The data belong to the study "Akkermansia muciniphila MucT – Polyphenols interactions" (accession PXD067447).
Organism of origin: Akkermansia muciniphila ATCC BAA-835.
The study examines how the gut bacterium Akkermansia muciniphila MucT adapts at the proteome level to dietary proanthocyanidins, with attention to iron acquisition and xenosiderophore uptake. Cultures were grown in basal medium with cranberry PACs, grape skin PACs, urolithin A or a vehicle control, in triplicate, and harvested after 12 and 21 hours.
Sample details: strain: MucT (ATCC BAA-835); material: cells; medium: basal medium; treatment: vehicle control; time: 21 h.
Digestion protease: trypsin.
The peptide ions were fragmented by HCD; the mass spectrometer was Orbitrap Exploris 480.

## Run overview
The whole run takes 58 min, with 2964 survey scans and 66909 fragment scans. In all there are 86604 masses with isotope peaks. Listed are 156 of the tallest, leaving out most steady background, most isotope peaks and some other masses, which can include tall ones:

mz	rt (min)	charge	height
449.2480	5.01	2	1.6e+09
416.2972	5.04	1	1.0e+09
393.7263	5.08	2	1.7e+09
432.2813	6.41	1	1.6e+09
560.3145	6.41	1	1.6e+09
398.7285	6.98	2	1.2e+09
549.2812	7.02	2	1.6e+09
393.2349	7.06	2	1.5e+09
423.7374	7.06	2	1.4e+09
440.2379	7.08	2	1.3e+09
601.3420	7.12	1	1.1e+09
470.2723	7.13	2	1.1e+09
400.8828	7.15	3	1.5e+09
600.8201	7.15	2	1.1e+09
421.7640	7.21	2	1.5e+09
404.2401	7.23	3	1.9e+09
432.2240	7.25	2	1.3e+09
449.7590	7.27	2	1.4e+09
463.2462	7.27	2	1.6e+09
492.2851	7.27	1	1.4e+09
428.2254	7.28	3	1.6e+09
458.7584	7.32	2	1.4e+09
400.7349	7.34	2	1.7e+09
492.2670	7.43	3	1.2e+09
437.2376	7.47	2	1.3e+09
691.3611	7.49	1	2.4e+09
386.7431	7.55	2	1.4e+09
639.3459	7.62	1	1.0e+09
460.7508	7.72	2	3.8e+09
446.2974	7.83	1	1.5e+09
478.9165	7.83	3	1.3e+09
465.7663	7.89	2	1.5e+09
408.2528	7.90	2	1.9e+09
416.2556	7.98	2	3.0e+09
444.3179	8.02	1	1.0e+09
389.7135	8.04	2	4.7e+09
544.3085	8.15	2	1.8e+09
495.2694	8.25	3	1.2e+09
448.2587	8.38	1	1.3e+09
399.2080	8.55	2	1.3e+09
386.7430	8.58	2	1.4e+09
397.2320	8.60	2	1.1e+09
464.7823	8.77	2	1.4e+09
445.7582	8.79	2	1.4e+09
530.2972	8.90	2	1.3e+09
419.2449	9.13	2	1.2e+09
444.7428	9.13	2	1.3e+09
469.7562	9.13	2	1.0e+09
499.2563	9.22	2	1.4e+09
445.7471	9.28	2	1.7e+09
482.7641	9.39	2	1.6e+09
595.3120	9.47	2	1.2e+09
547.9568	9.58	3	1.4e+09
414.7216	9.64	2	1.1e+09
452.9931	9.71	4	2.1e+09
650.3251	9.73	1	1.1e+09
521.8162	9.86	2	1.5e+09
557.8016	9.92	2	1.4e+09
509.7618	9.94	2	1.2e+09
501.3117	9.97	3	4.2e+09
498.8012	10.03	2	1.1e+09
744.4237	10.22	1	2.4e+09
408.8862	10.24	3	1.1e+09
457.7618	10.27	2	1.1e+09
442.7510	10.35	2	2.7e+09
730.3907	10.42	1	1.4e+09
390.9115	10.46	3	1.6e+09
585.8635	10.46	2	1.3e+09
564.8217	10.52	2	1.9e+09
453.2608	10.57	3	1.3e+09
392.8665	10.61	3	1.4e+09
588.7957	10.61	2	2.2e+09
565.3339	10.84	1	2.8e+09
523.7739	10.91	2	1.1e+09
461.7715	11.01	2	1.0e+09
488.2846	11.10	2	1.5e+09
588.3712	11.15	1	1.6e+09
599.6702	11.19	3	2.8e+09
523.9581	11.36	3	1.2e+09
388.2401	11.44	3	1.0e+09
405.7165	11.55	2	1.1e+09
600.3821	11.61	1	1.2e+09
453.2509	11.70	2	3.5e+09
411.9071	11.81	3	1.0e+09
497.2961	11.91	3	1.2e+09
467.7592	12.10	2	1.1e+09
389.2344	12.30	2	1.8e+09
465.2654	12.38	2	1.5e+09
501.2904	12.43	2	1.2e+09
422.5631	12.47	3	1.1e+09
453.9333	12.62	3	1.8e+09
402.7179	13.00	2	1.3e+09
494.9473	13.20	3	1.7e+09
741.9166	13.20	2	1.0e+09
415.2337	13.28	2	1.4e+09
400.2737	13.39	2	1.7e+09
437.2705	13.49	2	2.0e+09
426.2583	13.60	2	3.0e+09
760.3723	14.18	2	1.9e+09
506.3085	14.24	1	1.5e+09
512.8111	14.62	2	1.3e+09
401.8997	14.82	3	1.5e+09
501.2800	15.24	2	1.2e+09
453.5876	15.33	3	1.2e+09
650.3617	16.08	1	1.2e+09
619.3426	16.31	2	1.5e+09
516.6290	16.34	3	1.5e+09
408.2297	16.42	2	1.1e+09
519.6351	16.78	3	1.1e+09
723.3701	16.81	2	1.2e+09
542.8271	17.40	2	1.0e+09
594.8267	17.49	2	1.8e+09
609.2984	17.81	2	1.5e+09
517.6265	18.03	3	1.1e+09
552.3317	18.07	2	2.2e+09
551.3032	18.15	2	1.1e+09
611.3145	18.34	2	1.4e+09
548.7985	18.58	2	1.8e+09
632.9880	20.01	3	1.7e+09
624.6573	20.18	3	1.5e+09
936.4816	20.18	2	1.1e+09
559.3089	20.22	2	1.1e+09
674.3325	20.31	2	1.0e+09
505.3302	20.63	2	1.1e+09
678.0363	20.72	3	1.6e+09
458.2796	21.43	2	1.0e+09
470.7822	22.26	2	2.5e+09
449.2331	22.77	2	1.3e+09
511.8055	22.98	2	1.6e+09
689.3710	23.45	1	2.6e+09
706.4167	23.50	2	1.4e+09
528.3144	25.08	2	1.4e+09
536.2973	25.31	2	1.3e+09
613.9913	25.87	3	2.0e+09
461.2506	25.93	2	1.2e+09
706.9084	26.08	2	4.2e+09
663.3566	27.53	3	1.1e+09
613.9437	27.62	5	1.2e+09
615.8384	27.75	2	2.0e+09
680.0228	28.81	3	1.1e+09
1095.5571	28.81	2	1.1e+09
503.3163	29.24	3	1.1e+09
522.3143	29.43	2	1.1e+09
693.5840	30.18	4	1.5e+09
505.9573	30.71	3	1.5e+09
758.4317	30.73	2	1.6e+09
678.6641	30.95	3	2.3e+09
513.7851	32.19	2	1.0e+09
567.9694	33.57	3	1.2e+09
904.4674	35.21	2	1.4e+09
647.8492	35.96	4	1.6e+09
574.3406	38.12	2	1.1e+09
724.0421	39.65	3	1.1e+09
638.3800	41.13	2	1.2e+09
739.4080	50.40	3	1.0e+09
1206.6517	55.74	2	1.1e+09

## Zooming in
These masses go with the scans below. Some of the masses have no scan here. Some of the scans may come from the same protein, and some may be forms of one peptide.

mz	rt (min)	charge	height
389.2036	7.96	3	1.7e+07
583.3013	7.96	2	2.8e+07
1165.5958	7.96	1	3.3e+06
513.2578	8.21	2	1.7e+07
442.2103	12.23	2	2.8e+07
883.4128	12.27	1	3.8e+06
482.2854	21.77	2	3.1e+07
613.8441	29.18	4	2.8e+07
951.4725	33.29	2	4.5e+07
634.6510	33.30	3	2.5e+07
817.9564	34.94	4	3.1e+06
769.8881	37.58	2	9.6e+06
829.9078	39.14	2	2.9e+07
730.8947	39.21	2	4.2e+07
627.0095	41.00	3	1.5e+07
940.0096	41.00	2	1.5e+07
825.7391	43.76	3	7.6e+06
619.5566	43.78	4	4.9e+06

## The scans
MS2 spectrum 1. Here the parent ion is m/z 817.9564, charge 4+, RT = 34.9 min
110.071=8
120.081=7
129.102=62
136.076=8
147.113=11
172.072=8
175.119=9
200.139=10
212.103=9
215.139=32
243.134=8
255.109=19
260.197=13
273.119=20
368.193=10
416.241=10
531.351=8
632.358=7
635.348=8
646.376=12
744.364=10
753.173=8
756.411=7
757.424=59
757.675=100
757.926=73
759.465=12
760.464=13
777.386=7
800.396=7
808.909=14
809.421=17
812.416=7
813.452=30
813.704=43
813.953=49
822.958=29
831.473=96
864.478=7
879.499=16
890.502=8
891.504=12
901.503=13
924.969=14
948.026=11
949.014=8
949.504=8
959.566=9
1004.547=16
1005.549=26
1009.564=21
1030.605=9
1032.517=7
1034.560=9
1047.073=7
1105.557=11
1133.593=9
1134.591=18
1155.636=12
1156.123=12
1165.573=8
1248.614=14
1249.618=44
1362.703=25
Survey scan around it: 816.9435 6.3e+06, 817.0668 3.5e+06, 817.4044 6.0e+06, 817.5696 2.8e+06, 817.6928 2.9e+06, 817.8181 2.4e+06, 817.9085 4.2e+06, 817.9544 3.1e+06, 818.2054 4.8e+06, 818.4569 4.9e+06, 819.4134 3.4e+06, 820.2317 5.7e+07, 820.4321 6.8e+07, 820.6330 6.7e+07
First choice: ELPNLHLKGLQMHIGSQLTQAKPFLEAVR (90%)
Identified fragments:
175.119 y1
831.473 y7
416.241 y7 2+
959.566 y8
1030.605 y9
822.958 y15 2+
879.499 y16 2+
948.026 y17 2+
632.358 y17 3+
901.503 y24 3+
1009.564 y27 3+
757.424 y27 4+
243.134 b2
756.411 b13 2+
949.014 b17 2+
1005.549 b18 2+
1155.636 b21 2+
813.452 b22 3+
813.953 y15-H2O 2+
1004.547 y18-H2O 2+
1047.073 b19-H2O 2+
215.139 a2
813.704 prec-NH3 4+
110.071 immonium H
120.081 immonium F
757.675 y27 4+ 13C
757.926 y27 4+ 13C2
Probably co-isolated: NGTLDENMLDSAILK/2 at m/z 817.41, with y1 147.113, b2 172.072, y2 260.197, b3 273.119, y5 531.351, y6 646.376, y7 759.465, y8 890.502, y10 1133.593, y11 1248.614

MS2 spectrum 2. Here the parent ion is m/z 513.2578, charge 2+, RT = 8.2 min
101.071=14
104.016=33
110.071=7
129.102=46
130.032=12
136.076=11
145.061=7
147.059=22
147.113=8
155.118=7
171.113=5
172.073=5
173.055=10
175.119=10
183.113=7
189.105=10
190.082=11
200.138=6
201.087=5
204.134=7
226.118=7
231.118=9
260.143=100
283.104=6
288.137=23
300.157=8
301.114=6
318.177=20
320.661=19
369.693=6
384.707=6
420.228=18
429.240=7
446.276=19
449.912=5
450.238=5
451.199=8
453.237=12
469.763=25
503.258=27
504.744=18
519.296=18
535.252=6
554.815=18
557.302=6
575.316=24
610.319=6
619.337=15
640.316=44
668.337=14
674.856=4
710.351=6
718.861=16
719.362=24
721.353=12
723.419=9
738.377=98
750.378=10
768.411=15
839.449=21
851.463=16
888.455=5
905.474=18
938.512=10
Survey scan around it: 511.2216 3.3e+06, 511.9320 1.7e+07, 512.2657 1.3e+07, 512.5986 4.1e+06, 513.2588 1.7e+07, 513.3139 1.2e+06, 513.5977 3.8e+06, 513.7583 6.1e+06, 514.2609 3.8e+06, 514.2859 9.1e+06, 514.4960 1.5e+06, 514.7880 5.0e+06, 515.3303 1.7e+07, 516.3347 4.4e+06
First choice: C(pam)LYEKNGK (90%)
Identified fragments:
147.113 y1
204.134 y2
318.177 y3
446.276 y4
575.316 y5
738.377 y6
369.693 y6 2+
851.463 y7
288.137 b2
451.199 b3
129.102 y1-H2O
429.240 y4-NH3
557.302 y5-H2O
721.353 y6-NH3
147.059 a1
260.143 a2
504.744 prec-NH3 2+
172.073 int. NG
535.252 int. YEKN
136.076 immonium Y

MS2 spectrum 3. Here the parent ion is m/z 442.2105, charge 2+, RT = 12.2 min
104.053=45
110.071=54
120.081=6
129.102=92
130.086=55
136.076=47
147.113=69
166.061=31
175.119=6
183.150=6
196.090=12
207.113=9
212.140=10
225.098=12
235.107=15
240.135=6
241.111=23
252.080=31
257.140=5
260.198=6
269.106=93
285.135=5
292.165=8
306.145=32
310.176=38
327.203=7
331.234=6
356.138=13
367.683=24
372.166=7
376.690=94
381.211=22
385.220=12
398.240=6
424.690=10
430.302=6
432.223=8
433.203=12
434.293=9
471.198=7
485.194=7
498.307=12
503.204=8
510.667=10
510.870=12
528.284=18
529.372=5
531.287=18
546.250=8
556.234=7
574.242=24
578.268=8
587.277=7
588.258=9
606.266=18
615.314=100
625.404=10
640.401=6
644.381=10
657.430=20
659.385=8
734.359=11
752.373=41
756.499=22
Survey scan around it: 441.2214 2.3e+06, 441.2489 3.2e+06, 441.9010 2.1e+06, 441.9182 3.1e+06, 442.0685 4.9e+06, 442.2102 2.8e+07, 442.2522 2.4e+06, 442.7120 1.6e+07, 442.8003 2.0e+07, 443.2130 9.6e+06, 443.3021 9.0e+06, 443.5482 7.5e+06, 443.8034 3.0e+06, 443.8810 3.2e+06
First choice: MHSFAYK (99%)
Identified fragments:
147.113 y1
310.176 y2
381.211 y3
528.284 y4
615.314 y5
752.373 y6
376.690 y6 2+
269.106 b2
356.138 b3
503.204 b4
574.242 b5
129.102 y1-H2O
130.086 y1-NH3
292.165 y2-H2O
734.359 y6-H2O
367.683 y6-H2O 2+
485.194 b4-H2O
556.234 b5-H2O
241.111 a2
546.250 a5
433.203 prec-H2O 2+
207.113 int. SF-CO
225.098 int. HS
235.107 int. SF
306.145 int. SFA
372.166 int. HSF
104.053 immonium M
110.071 immonium H
120.081 immonium F
136.076 immonium Y
Probably co-isolated: KVQVVALK/2 at m/z 442.80, with y2 260.198, y3 331.234, y4 430.302, y5 529.372, b6 625.404, y6 657.430, y7 756.499

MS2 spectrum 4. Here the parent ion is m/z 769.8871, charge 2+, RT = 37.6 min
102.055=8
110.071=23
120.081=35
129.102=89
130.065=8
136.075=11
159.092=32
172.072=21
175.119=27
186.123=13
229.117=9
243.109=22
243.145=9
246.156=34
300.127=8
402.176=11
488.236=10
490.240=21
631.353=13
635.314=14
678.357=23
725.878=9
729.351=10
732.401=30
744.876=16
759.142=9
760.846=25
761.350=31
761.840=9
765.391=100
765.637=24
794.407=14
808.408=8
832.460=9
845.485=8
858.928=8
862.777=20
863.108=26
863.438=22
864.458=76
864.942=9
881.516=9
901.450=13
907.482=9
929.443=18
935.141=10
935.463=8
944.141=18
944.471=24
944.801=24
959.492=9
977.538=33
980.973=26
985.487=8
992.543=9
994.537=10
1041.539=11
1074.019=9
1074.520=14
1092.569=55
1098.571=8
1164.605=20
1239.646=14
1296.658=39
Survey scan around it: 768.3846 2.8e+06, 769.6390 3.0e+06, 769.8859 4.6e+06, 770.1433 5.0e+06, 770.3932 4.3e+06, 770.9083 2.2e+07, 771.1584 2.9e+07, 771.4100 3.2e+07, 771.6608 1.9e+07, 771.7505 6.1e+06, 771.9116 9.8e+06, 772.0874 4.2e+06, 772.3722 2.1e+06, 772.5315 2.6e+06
First choice: NGAGFDIVSGGELFR (99%)
Identified fragments:
175.119 y1
678.357 y6
765.391 y7
864.458 y8
977.538 y9
1092.569 y10
1239.646 y11
1296.658 y12
172.072 b2
243.109 b3
300.127 b4
102.055 immonium E
120.081 immonium F

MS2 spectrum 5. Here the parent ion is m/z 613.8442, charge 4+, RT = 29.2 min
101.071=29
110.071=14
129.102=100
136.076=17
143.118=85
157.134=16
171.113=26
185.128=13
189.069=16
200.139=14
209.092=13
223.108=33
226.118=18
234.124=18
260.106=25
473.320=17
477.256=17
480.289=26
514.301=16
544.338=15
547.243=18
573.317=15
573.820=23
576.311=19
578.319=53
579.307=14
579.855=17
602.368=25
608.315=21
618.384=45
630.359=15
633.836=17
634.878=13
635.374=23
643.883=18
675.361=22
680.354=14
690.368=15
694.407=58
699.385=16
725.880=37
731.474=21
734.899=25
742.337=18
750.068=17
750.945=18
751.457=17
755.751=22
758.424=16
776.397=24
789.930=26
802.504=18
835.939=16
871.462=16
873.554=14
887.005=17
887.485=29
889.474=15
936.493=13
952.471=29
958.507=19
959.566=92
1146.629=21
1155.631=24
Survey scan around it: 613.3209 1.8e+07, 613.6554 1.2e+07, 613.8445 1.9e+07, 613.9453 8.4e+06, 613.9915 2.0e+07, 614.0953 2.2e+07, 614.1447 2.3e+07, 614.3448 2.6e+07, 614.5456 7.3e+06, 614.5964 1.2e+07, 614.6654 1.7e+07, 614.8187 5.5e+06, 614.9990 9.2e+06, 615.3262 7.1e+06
First choice: GLQMHIGSQLTQAKPFLEAVRK (90%)
Identified fragments:
473.320 y4
602.368 y5
959.566 y8
480.289 y8 2+
544.338 y9 2+
579.855 y10 2+
643.883 y11 2+
694.407 y12 2+
750.945 y13 2+
887.005 y16 2+
171.113 b2
680.354 b6
952.471 b9
129.102 y1-H2O
634.878 y11-H2O 2+
635.374 y11-NH3 2+
143.118 a2
101.071 immonium Q
110.071 immonium H
Probably co-isolated: NKPHVNVGTIGHVDHGKTSLTAAITSVLAK/5 at m/z 613.94, with b4 477.256, y6 618.384, b6 690.368, y8 802.504

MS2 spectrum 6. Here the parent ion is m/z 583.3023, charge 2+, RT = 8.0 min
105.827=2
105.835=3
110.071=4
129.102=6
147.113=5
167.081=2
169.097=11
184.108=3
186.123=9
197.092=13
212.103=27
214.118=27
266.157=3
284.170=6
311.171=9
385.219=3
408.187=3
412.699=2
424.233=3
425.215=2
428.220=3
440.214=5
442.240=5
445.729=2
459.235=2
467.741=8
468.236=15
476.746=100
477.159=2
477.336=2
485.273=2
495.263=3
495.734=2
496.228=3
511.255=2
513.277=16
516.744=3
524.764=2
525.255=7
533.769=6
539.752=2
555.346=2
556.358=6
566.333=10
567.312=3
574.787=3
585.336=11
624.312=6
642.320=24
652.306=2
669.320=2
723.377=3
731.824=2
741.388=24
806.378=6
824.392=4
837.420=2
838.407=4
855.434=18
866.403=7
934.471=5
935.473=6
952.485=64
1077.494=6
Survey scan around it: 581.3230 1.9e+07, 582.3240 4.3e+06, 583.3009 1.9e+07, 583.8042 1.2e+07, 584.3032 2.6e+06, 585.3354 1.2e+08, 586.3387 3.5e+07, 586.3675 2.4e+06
First choice: VNPNVEAGTHK (99%)
Identified fragments:
147.113 y1
284.170 y2
385.219 y3
442.240 y4
513.277 y5
642.320 y6
741.388 y7
855.434 y8
428.220 y8 2+
952.485 y9
476.746 y9 2+
533.769 y10 2+
214.118 b2
311.171 b3
425.215 b4
129.102 y1-H2O
424.233 y4-H2O
495.263 y5-H2O
624.312 y6-H2O
723.377 y7-H2O
837.420 y8-H2O
838.407 y8-NH3
934.471 y9-H2O
467.741 y9-H2O 2+
468.236 y9-NH3 2+
524.764 y10-H2O 2+
525.255 y10-NH3 2+
197.092 b2-NH3
408.187 b4-NH3
186.123 a2
574.787 prec-NH3 2+
184.108 int. NP-CO
212.103 int. NP
440.214 int. PNVE
110.071 immonium H
935.473 y9-H2O 13C

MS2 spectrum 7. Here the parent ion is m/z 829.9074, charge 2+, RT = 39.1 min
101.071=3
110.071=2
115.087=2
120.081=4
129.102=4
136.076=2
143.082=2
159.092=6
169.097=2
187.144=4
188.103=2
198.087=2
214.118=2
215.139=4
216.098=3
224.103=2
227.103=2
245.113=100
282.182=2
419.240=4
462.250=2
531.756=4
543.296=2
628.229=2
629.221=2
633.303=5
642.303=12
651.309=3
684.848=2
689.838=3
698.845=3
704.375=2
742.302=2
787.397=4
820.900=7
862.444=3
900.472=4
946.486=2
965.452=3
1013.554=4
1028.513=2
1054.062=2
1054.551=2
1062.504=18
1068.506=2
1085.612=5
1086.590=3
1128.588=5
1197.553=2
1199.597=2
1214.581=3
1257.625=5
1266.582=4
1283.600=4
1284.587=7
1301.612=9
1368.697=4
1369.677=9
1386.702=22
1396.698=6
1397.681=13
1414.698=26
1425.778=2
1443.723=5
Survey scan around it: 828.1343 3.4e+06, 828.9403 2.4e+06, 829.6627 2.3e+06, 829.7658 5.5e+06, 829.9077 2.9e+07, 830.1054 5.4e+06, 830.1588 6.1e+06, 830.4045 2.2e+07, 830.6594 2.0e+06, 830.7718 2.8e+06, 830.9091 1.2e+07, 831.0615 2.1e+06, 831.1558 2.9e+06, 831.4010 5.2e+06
First choice: QSWEDLIRGESIPE (99%)
Identified fragments:
245.113 y2
787.397 y7
900.472 y8
1013.554 y9
1128.588 y10
1257.625 y11
1443.723 y12
216.098 b2
1028.513 b8
1214.581 b10
1301.612 b11
651.309 b11 2+
1414.698 b12
227.103 y2-H2O
198.087 b2-H2O
628.229 b5-H2O
629.221 b5-NH3
742.302 b6-NH3
1068.506 b9-NH3
1197.553 b10-NH3
1283.600 b11-H2O
1284.587 b11-NH3
642.303 b11-H2O 2+
1396.698 b12-H2O
1397.681 b12-NH3
698.845 b12-H2O 2+
101.071 a1
188.103 a2
1386.702 a12
820.900 prec-H2O 2+
159.092 immonium W
Probably co-isolated: TLLQMLRQTPGSVPCGTAVDFPR/3 at m/z 829.77, with b2 215.139, y3 419.240, y6 704.375, y8 862.444, y9 965.452, y10 1062.504, b9 1085.612, b13 1425.778

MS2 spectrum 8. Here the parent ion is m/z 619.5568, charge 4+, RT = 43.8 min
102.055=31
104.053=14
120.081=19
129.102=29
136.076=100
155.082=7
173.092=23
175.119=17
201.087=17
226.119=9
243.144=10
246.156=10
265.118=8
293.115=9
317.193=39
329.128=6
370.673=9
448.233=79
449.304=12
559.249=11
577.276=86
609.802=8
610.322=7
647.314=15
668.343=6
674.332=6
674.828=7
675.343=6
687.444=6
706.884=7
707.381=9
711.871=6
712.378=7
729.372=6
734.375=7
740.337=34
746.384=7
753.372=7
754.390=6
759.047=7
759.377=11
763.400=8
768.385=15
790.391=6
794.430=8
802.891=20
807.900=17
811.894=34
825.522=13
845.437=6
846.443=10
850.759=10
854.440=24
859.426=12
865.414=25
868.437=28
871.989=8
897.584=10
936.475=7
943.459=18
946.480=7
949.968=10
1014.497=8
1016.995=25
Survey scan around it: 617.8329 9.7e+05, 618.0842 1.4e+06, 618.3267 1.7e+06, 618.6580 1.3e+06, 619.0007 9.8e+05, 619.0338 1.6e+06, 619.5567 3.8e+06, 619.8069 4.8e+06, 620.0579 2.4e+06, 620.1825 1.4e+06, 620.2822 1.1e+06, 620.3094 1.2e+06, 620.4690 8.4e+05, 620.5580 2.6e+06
First choice: AENKFGVDFERIESLYEMAAR (99%)
Identified fragments:
175.119 y1
246.156 y2
317.193 y3
448.233 y4
577.276 y5
740.337 y6
370.673 y6 2+
807.900 y13 2+
865.414 y14 2+
943.459 y16 2+
1016.995 y17 2+
759.047 y19 3+
201.087 b2
647.314 b6
746.384 b7
768.385 b13 2+
811.894 b14 2+
868.437 b15 2+
949.968 b16 2+
1014.497 b17 2+
759.377 b13-H2O 2+
802.891 b14-H2O 2+
859.426 b15-H2O 2+
173.092 a2
243.144 int. NK
265.118 int. YE-CO
293.115 int. YE
102.055 immonium E
104.053 immonium M
120.081 immonium F
136.076 immonium Y

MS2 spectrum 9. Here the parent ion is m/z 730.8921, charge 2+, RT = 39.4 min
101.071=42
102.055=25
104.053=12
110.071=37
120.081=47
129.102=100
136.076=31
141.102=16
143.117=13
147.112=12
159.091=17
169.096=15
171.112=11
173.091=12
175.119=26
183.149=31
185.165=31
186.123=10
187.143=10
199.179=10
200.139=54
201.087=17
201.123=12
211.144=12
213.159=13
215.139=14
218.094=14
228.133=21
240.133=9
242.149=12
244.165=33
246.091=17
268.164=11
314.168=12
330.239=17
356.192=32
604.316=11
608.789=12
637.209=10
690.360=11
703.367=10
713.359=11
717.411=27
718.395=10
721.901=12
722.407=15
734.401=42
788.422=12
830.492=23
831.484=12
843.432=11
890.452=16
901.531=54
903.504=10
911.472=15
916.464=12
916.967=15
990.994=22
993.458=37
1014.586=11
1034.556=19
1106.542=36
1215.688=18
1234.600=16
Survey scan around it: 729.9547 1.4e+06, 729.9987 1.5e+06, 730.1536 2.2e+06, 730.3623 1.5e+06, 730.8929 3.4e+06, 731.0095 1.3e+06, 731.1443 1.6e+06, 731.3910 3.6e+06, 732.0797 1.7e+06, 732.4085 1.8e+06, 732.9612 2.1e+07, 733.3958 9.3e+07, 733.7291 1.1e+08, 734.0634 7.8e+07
First choice: AC(pam)SNIAILNLMAR (75%); alternatively something unlisted (25%)
Identified fragments:
175.119 y1
717.411 y6
830.492 y7
901.531 y8
1215.688 y11
246.091 b2
218.094 a2
104.053 immonium M

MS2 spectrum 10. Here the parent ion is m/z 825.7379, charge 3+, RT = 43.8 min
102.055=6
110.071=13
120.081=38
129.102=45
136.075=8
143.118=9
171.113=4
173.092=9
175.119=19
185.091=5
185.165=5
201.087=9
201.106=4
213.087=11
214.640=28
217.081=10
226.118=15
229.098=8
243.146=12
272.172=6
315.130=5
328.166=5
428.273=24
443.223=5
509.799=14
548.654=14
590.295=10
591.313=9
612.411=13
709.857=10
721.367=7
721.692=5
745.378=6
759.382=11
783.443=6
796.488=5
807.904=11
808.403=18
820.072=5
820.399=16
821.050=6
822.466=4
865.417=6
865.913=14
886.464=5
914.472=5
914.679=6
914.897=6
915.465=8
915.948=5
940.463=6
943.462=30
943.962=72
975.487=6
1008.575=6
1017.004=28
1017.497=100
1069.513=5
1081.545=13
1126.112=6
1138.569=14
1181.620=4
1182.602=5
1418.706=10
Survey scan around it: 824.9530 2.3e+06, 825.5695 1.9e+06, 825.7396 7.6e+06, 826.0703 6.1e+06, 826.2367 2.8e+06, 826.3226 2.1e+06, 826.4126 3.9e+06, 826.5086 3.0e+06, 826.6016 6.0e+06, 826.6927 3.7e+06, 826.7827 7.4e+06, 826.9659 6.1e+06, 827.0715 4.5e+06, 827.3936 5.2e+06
The same neutral mass as scan 8, at another charge and at about the same time. Shared peaks include that scan's b2, y1, y13 2+, y14 2+, y16 2+ and y17 2+.
First choice: AENKFGVDFERIESLYEMAAR (99%)
Identified fragments:
175.119 y1
940.463 y8
1069.513 y9
1182.602 y10
807.904 y13 2+
865.417 y14 2+
943.462 y16 2+
1017.004 y17 2+
201.087 b2
315.130 b3
443.223 b4
590.295 b5
759.382 b13-H2O 2+
173.092 a2
820.072 prec-NH3 3+
102.055 immonium E
120.081 immonium F
136.075 immonium Y
808.403 y13 2+ 13C

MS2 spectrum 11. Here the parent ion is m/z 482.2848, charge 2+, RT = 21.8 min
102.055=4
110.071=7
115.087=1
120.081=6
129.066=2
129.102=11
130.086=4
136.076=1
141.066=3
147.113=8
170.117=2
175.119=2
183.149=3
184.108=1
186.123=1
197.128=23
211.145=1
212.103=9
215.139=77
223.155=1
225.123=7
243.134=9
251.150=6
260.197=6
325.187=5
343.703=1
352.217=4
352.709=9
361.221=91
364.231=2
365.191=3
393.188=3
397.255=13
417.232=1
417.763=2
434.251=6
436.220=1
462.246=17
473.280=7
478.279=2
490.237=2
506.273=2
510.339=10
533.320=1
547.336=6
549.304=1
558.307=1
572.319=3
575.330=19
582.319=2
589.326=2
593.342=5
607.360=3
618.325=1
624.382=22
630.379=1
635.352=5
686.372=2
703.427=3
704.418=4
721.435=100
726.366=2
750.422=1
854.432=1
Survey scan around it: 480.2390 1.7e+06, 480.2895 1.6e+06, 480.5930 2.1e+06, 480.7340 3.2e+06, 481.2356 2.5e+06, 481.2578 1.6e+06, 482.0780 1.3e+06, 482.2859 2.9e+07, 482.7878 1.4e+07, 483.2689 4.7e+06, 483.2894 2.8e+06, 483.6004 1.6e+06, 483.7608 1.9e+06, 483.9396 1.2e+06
First choice: ELPNLHLK (99%)
Identified fragments:
147.113 y1
260.197 y2
397.255 y3
510.339 y4
624.382 y5
721.435 y6
361.221 y6 2+
417.763 y7 2+
243.134 b2
129.102 y1-H2O
130.086 y1-NH3
607.360 y5-NH3
352.709 y6-NH3 2+
225.123 b2-H2O
436.220 b4-H2O
549.304 b5-H2O
102.055 a1
215.139 a2
473.280 prec-H2O 2+
183.149 int. LP-CO
184.108 int. PN-CO
211.145 int. LP
212.103 int. PN
223.155 int. LH-CO
251.150 int. LH
325.187 int. LPN
364.231 int. LHL
365.191 int. NLH
462.246 int. PNLH
478.279 int. NLHL
575.330 int. PNLHL
110.071 immonium H

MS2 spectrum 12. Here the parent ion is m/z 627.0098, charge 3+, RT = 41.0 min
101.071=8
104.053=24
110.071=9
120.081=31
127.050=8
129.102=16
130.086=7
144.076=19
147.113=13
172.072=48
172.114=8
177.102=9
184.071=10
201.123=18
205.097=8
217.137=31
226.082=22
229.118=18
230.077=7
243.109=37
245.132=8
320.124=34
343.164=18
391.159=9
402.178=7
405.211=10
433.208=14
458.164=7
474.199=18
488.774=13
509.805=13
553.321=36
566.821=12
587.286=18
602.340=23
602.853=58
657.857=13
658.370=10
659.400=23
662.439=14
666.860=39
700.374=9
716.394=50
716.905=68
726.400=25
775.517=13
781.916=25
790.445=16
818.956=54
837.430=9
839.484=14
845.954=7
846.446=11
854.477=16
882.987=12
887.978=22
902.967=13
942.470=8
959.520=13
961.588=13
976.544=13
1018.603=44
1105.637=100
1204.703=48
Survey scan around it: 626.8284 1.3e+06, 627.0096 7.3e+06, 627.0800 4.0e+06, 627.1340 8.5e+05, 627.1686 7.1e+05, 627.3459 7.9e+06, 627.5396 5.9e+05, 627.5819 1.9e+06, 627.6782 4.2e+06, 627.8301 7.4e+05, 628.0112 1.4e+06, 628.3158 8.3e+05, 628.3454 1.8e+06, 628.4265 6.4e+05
Compared with scan 4, the neutral mass is about 340.25 Da heavier. Recurring here: that scan's b2 and b3. Moved by the same mass: that scan's y6 to 1018.603 (y9 here), y7 to 1105.637 (y10 here), y8 to 1204.703 (y11 here).
First choice: NGAGFDIVSGGELFRVLK (99%)
Identified fragments:
147.113 y1
662.439 y5
775.517 y6
961.588 y8
1018.603 y9
509.805 y9 2+
1105.637 y10
553.321 y10 2+
1204.703 y11
602.853 y11 2+
659.400 y12 2+
716.905 y13 2+
790.445 y14 2+
818.956 y15 2+
854.477 y16 2+
882.987 y17 2+
172.072 b2
243.109 b3
129.102 y1-H2O
130.086 y1-NH3
845.954 y16-NH3 2+
226.082 b3-NH3
144.076 a2
177.102 int. GF-CO
201.123 int. DI-CO
205.097 int. GF
229.118 int. DI
320.124 int. GFD
391.159 int. AGFD
433.208 int. GFDI
120.081 immonium F

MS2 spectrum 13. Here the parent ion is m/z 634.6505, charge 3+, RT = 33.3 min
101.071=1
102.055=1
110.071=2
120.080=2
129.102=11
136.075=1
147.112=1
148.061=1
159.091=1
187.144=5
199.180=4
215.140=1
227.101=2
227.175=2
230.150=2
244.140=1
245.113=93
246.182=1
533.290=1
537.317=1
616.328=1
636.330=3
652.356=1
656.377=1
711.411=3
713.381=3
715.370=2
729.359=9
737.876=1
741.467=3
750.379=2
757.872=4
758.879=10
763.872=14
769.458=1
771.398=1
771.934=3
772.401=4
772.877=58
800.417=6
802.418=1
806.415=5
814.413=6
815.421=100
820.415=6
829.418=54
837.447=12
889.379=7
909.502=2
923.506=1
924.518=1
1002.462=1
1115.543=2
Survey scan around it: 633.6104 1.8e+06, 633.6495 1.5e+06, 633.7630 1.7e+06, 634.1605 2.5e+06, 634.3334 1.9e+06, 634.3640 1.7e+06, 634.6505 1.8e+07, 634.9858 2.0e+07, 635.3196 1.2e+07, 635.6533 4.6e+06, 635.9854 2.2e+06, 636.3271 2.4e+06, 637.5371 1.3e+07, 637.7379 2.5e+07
First choice: SRQSWEDLIRGESIPE (99%)
Identified fragments:
148.061 y1
245.113 y2
244.140 b2
889.379 b7
1002.462 b8
1115.543 b9
636.330 b10 2+
729.359 b12 2+
772.877 b13 2+
829.418 b14 2+
227.101 y2-H2O
763.872 b13-H2O 2+
820.415 b14-H2O 2+
199.180 int. LI-CO
227.175 int. LI
101.071 immonium Q
102.055 immonium E
159.091 immonium W

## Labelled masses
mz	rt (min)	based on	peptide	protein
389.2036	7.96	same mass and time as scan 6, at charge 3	VNPNVEAGTHK	lysA
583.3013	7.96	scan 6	VNPNVEAGTHK	lysA
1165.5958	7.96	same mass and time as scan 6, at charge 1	VNPNVEAGTHK	lysA
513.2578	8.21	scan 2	C(pam)LYEKNGK	lysA
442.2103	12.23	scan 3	MHSFAYK	lysA
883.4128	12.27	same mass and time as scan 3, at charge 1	MHSFAYK	lysA
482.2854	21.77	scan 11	ELPNLHLK	lysA
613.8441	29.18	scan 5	GLQMHIGSQLTQAKPFLEAVRK	lysA
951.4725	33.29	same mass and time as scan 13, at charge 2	SRQSWEDLIRGESIPE	lysA
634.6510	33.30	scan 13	SRQSWEDLIRGESIPE	lysA
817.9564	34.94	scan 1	ELPNLHLKGLQMHIGSQLTQAKPFLEAVR	lysA
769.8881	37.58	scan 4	NGAGFDIVSGGELFR	lysA
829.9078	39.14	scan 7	QSWEDLIRGESIPE	lysA
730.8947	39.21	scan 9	AC(pam)SNIAILNLMAR (uncertain)	lysA, if the peptide is right
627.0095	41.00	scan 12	NGAGFDIVSGGELFRVLK	lysA
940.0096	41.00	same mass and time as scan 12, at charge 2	NGAGFDIVSGGELFRVLK	lysA
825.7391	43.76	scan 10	AENKFGVDFERIESLYEMAAR	lysA
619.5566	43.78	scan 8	AENKFGVDFERIESLYEMAAR	lysA

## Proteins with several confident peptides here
- Scans 1, 2, 3, 4, 5, 6, 7, 8, 10, 11, 12 and 13: 11 peptides of Diaminopimelate decarboxylase (lysA, B2UQ22). These scans cover residues 1-7, 74-91, 150-160, 167-217, 302-309 and 414-429 of its 429 residues. Scan 9 may belong here too.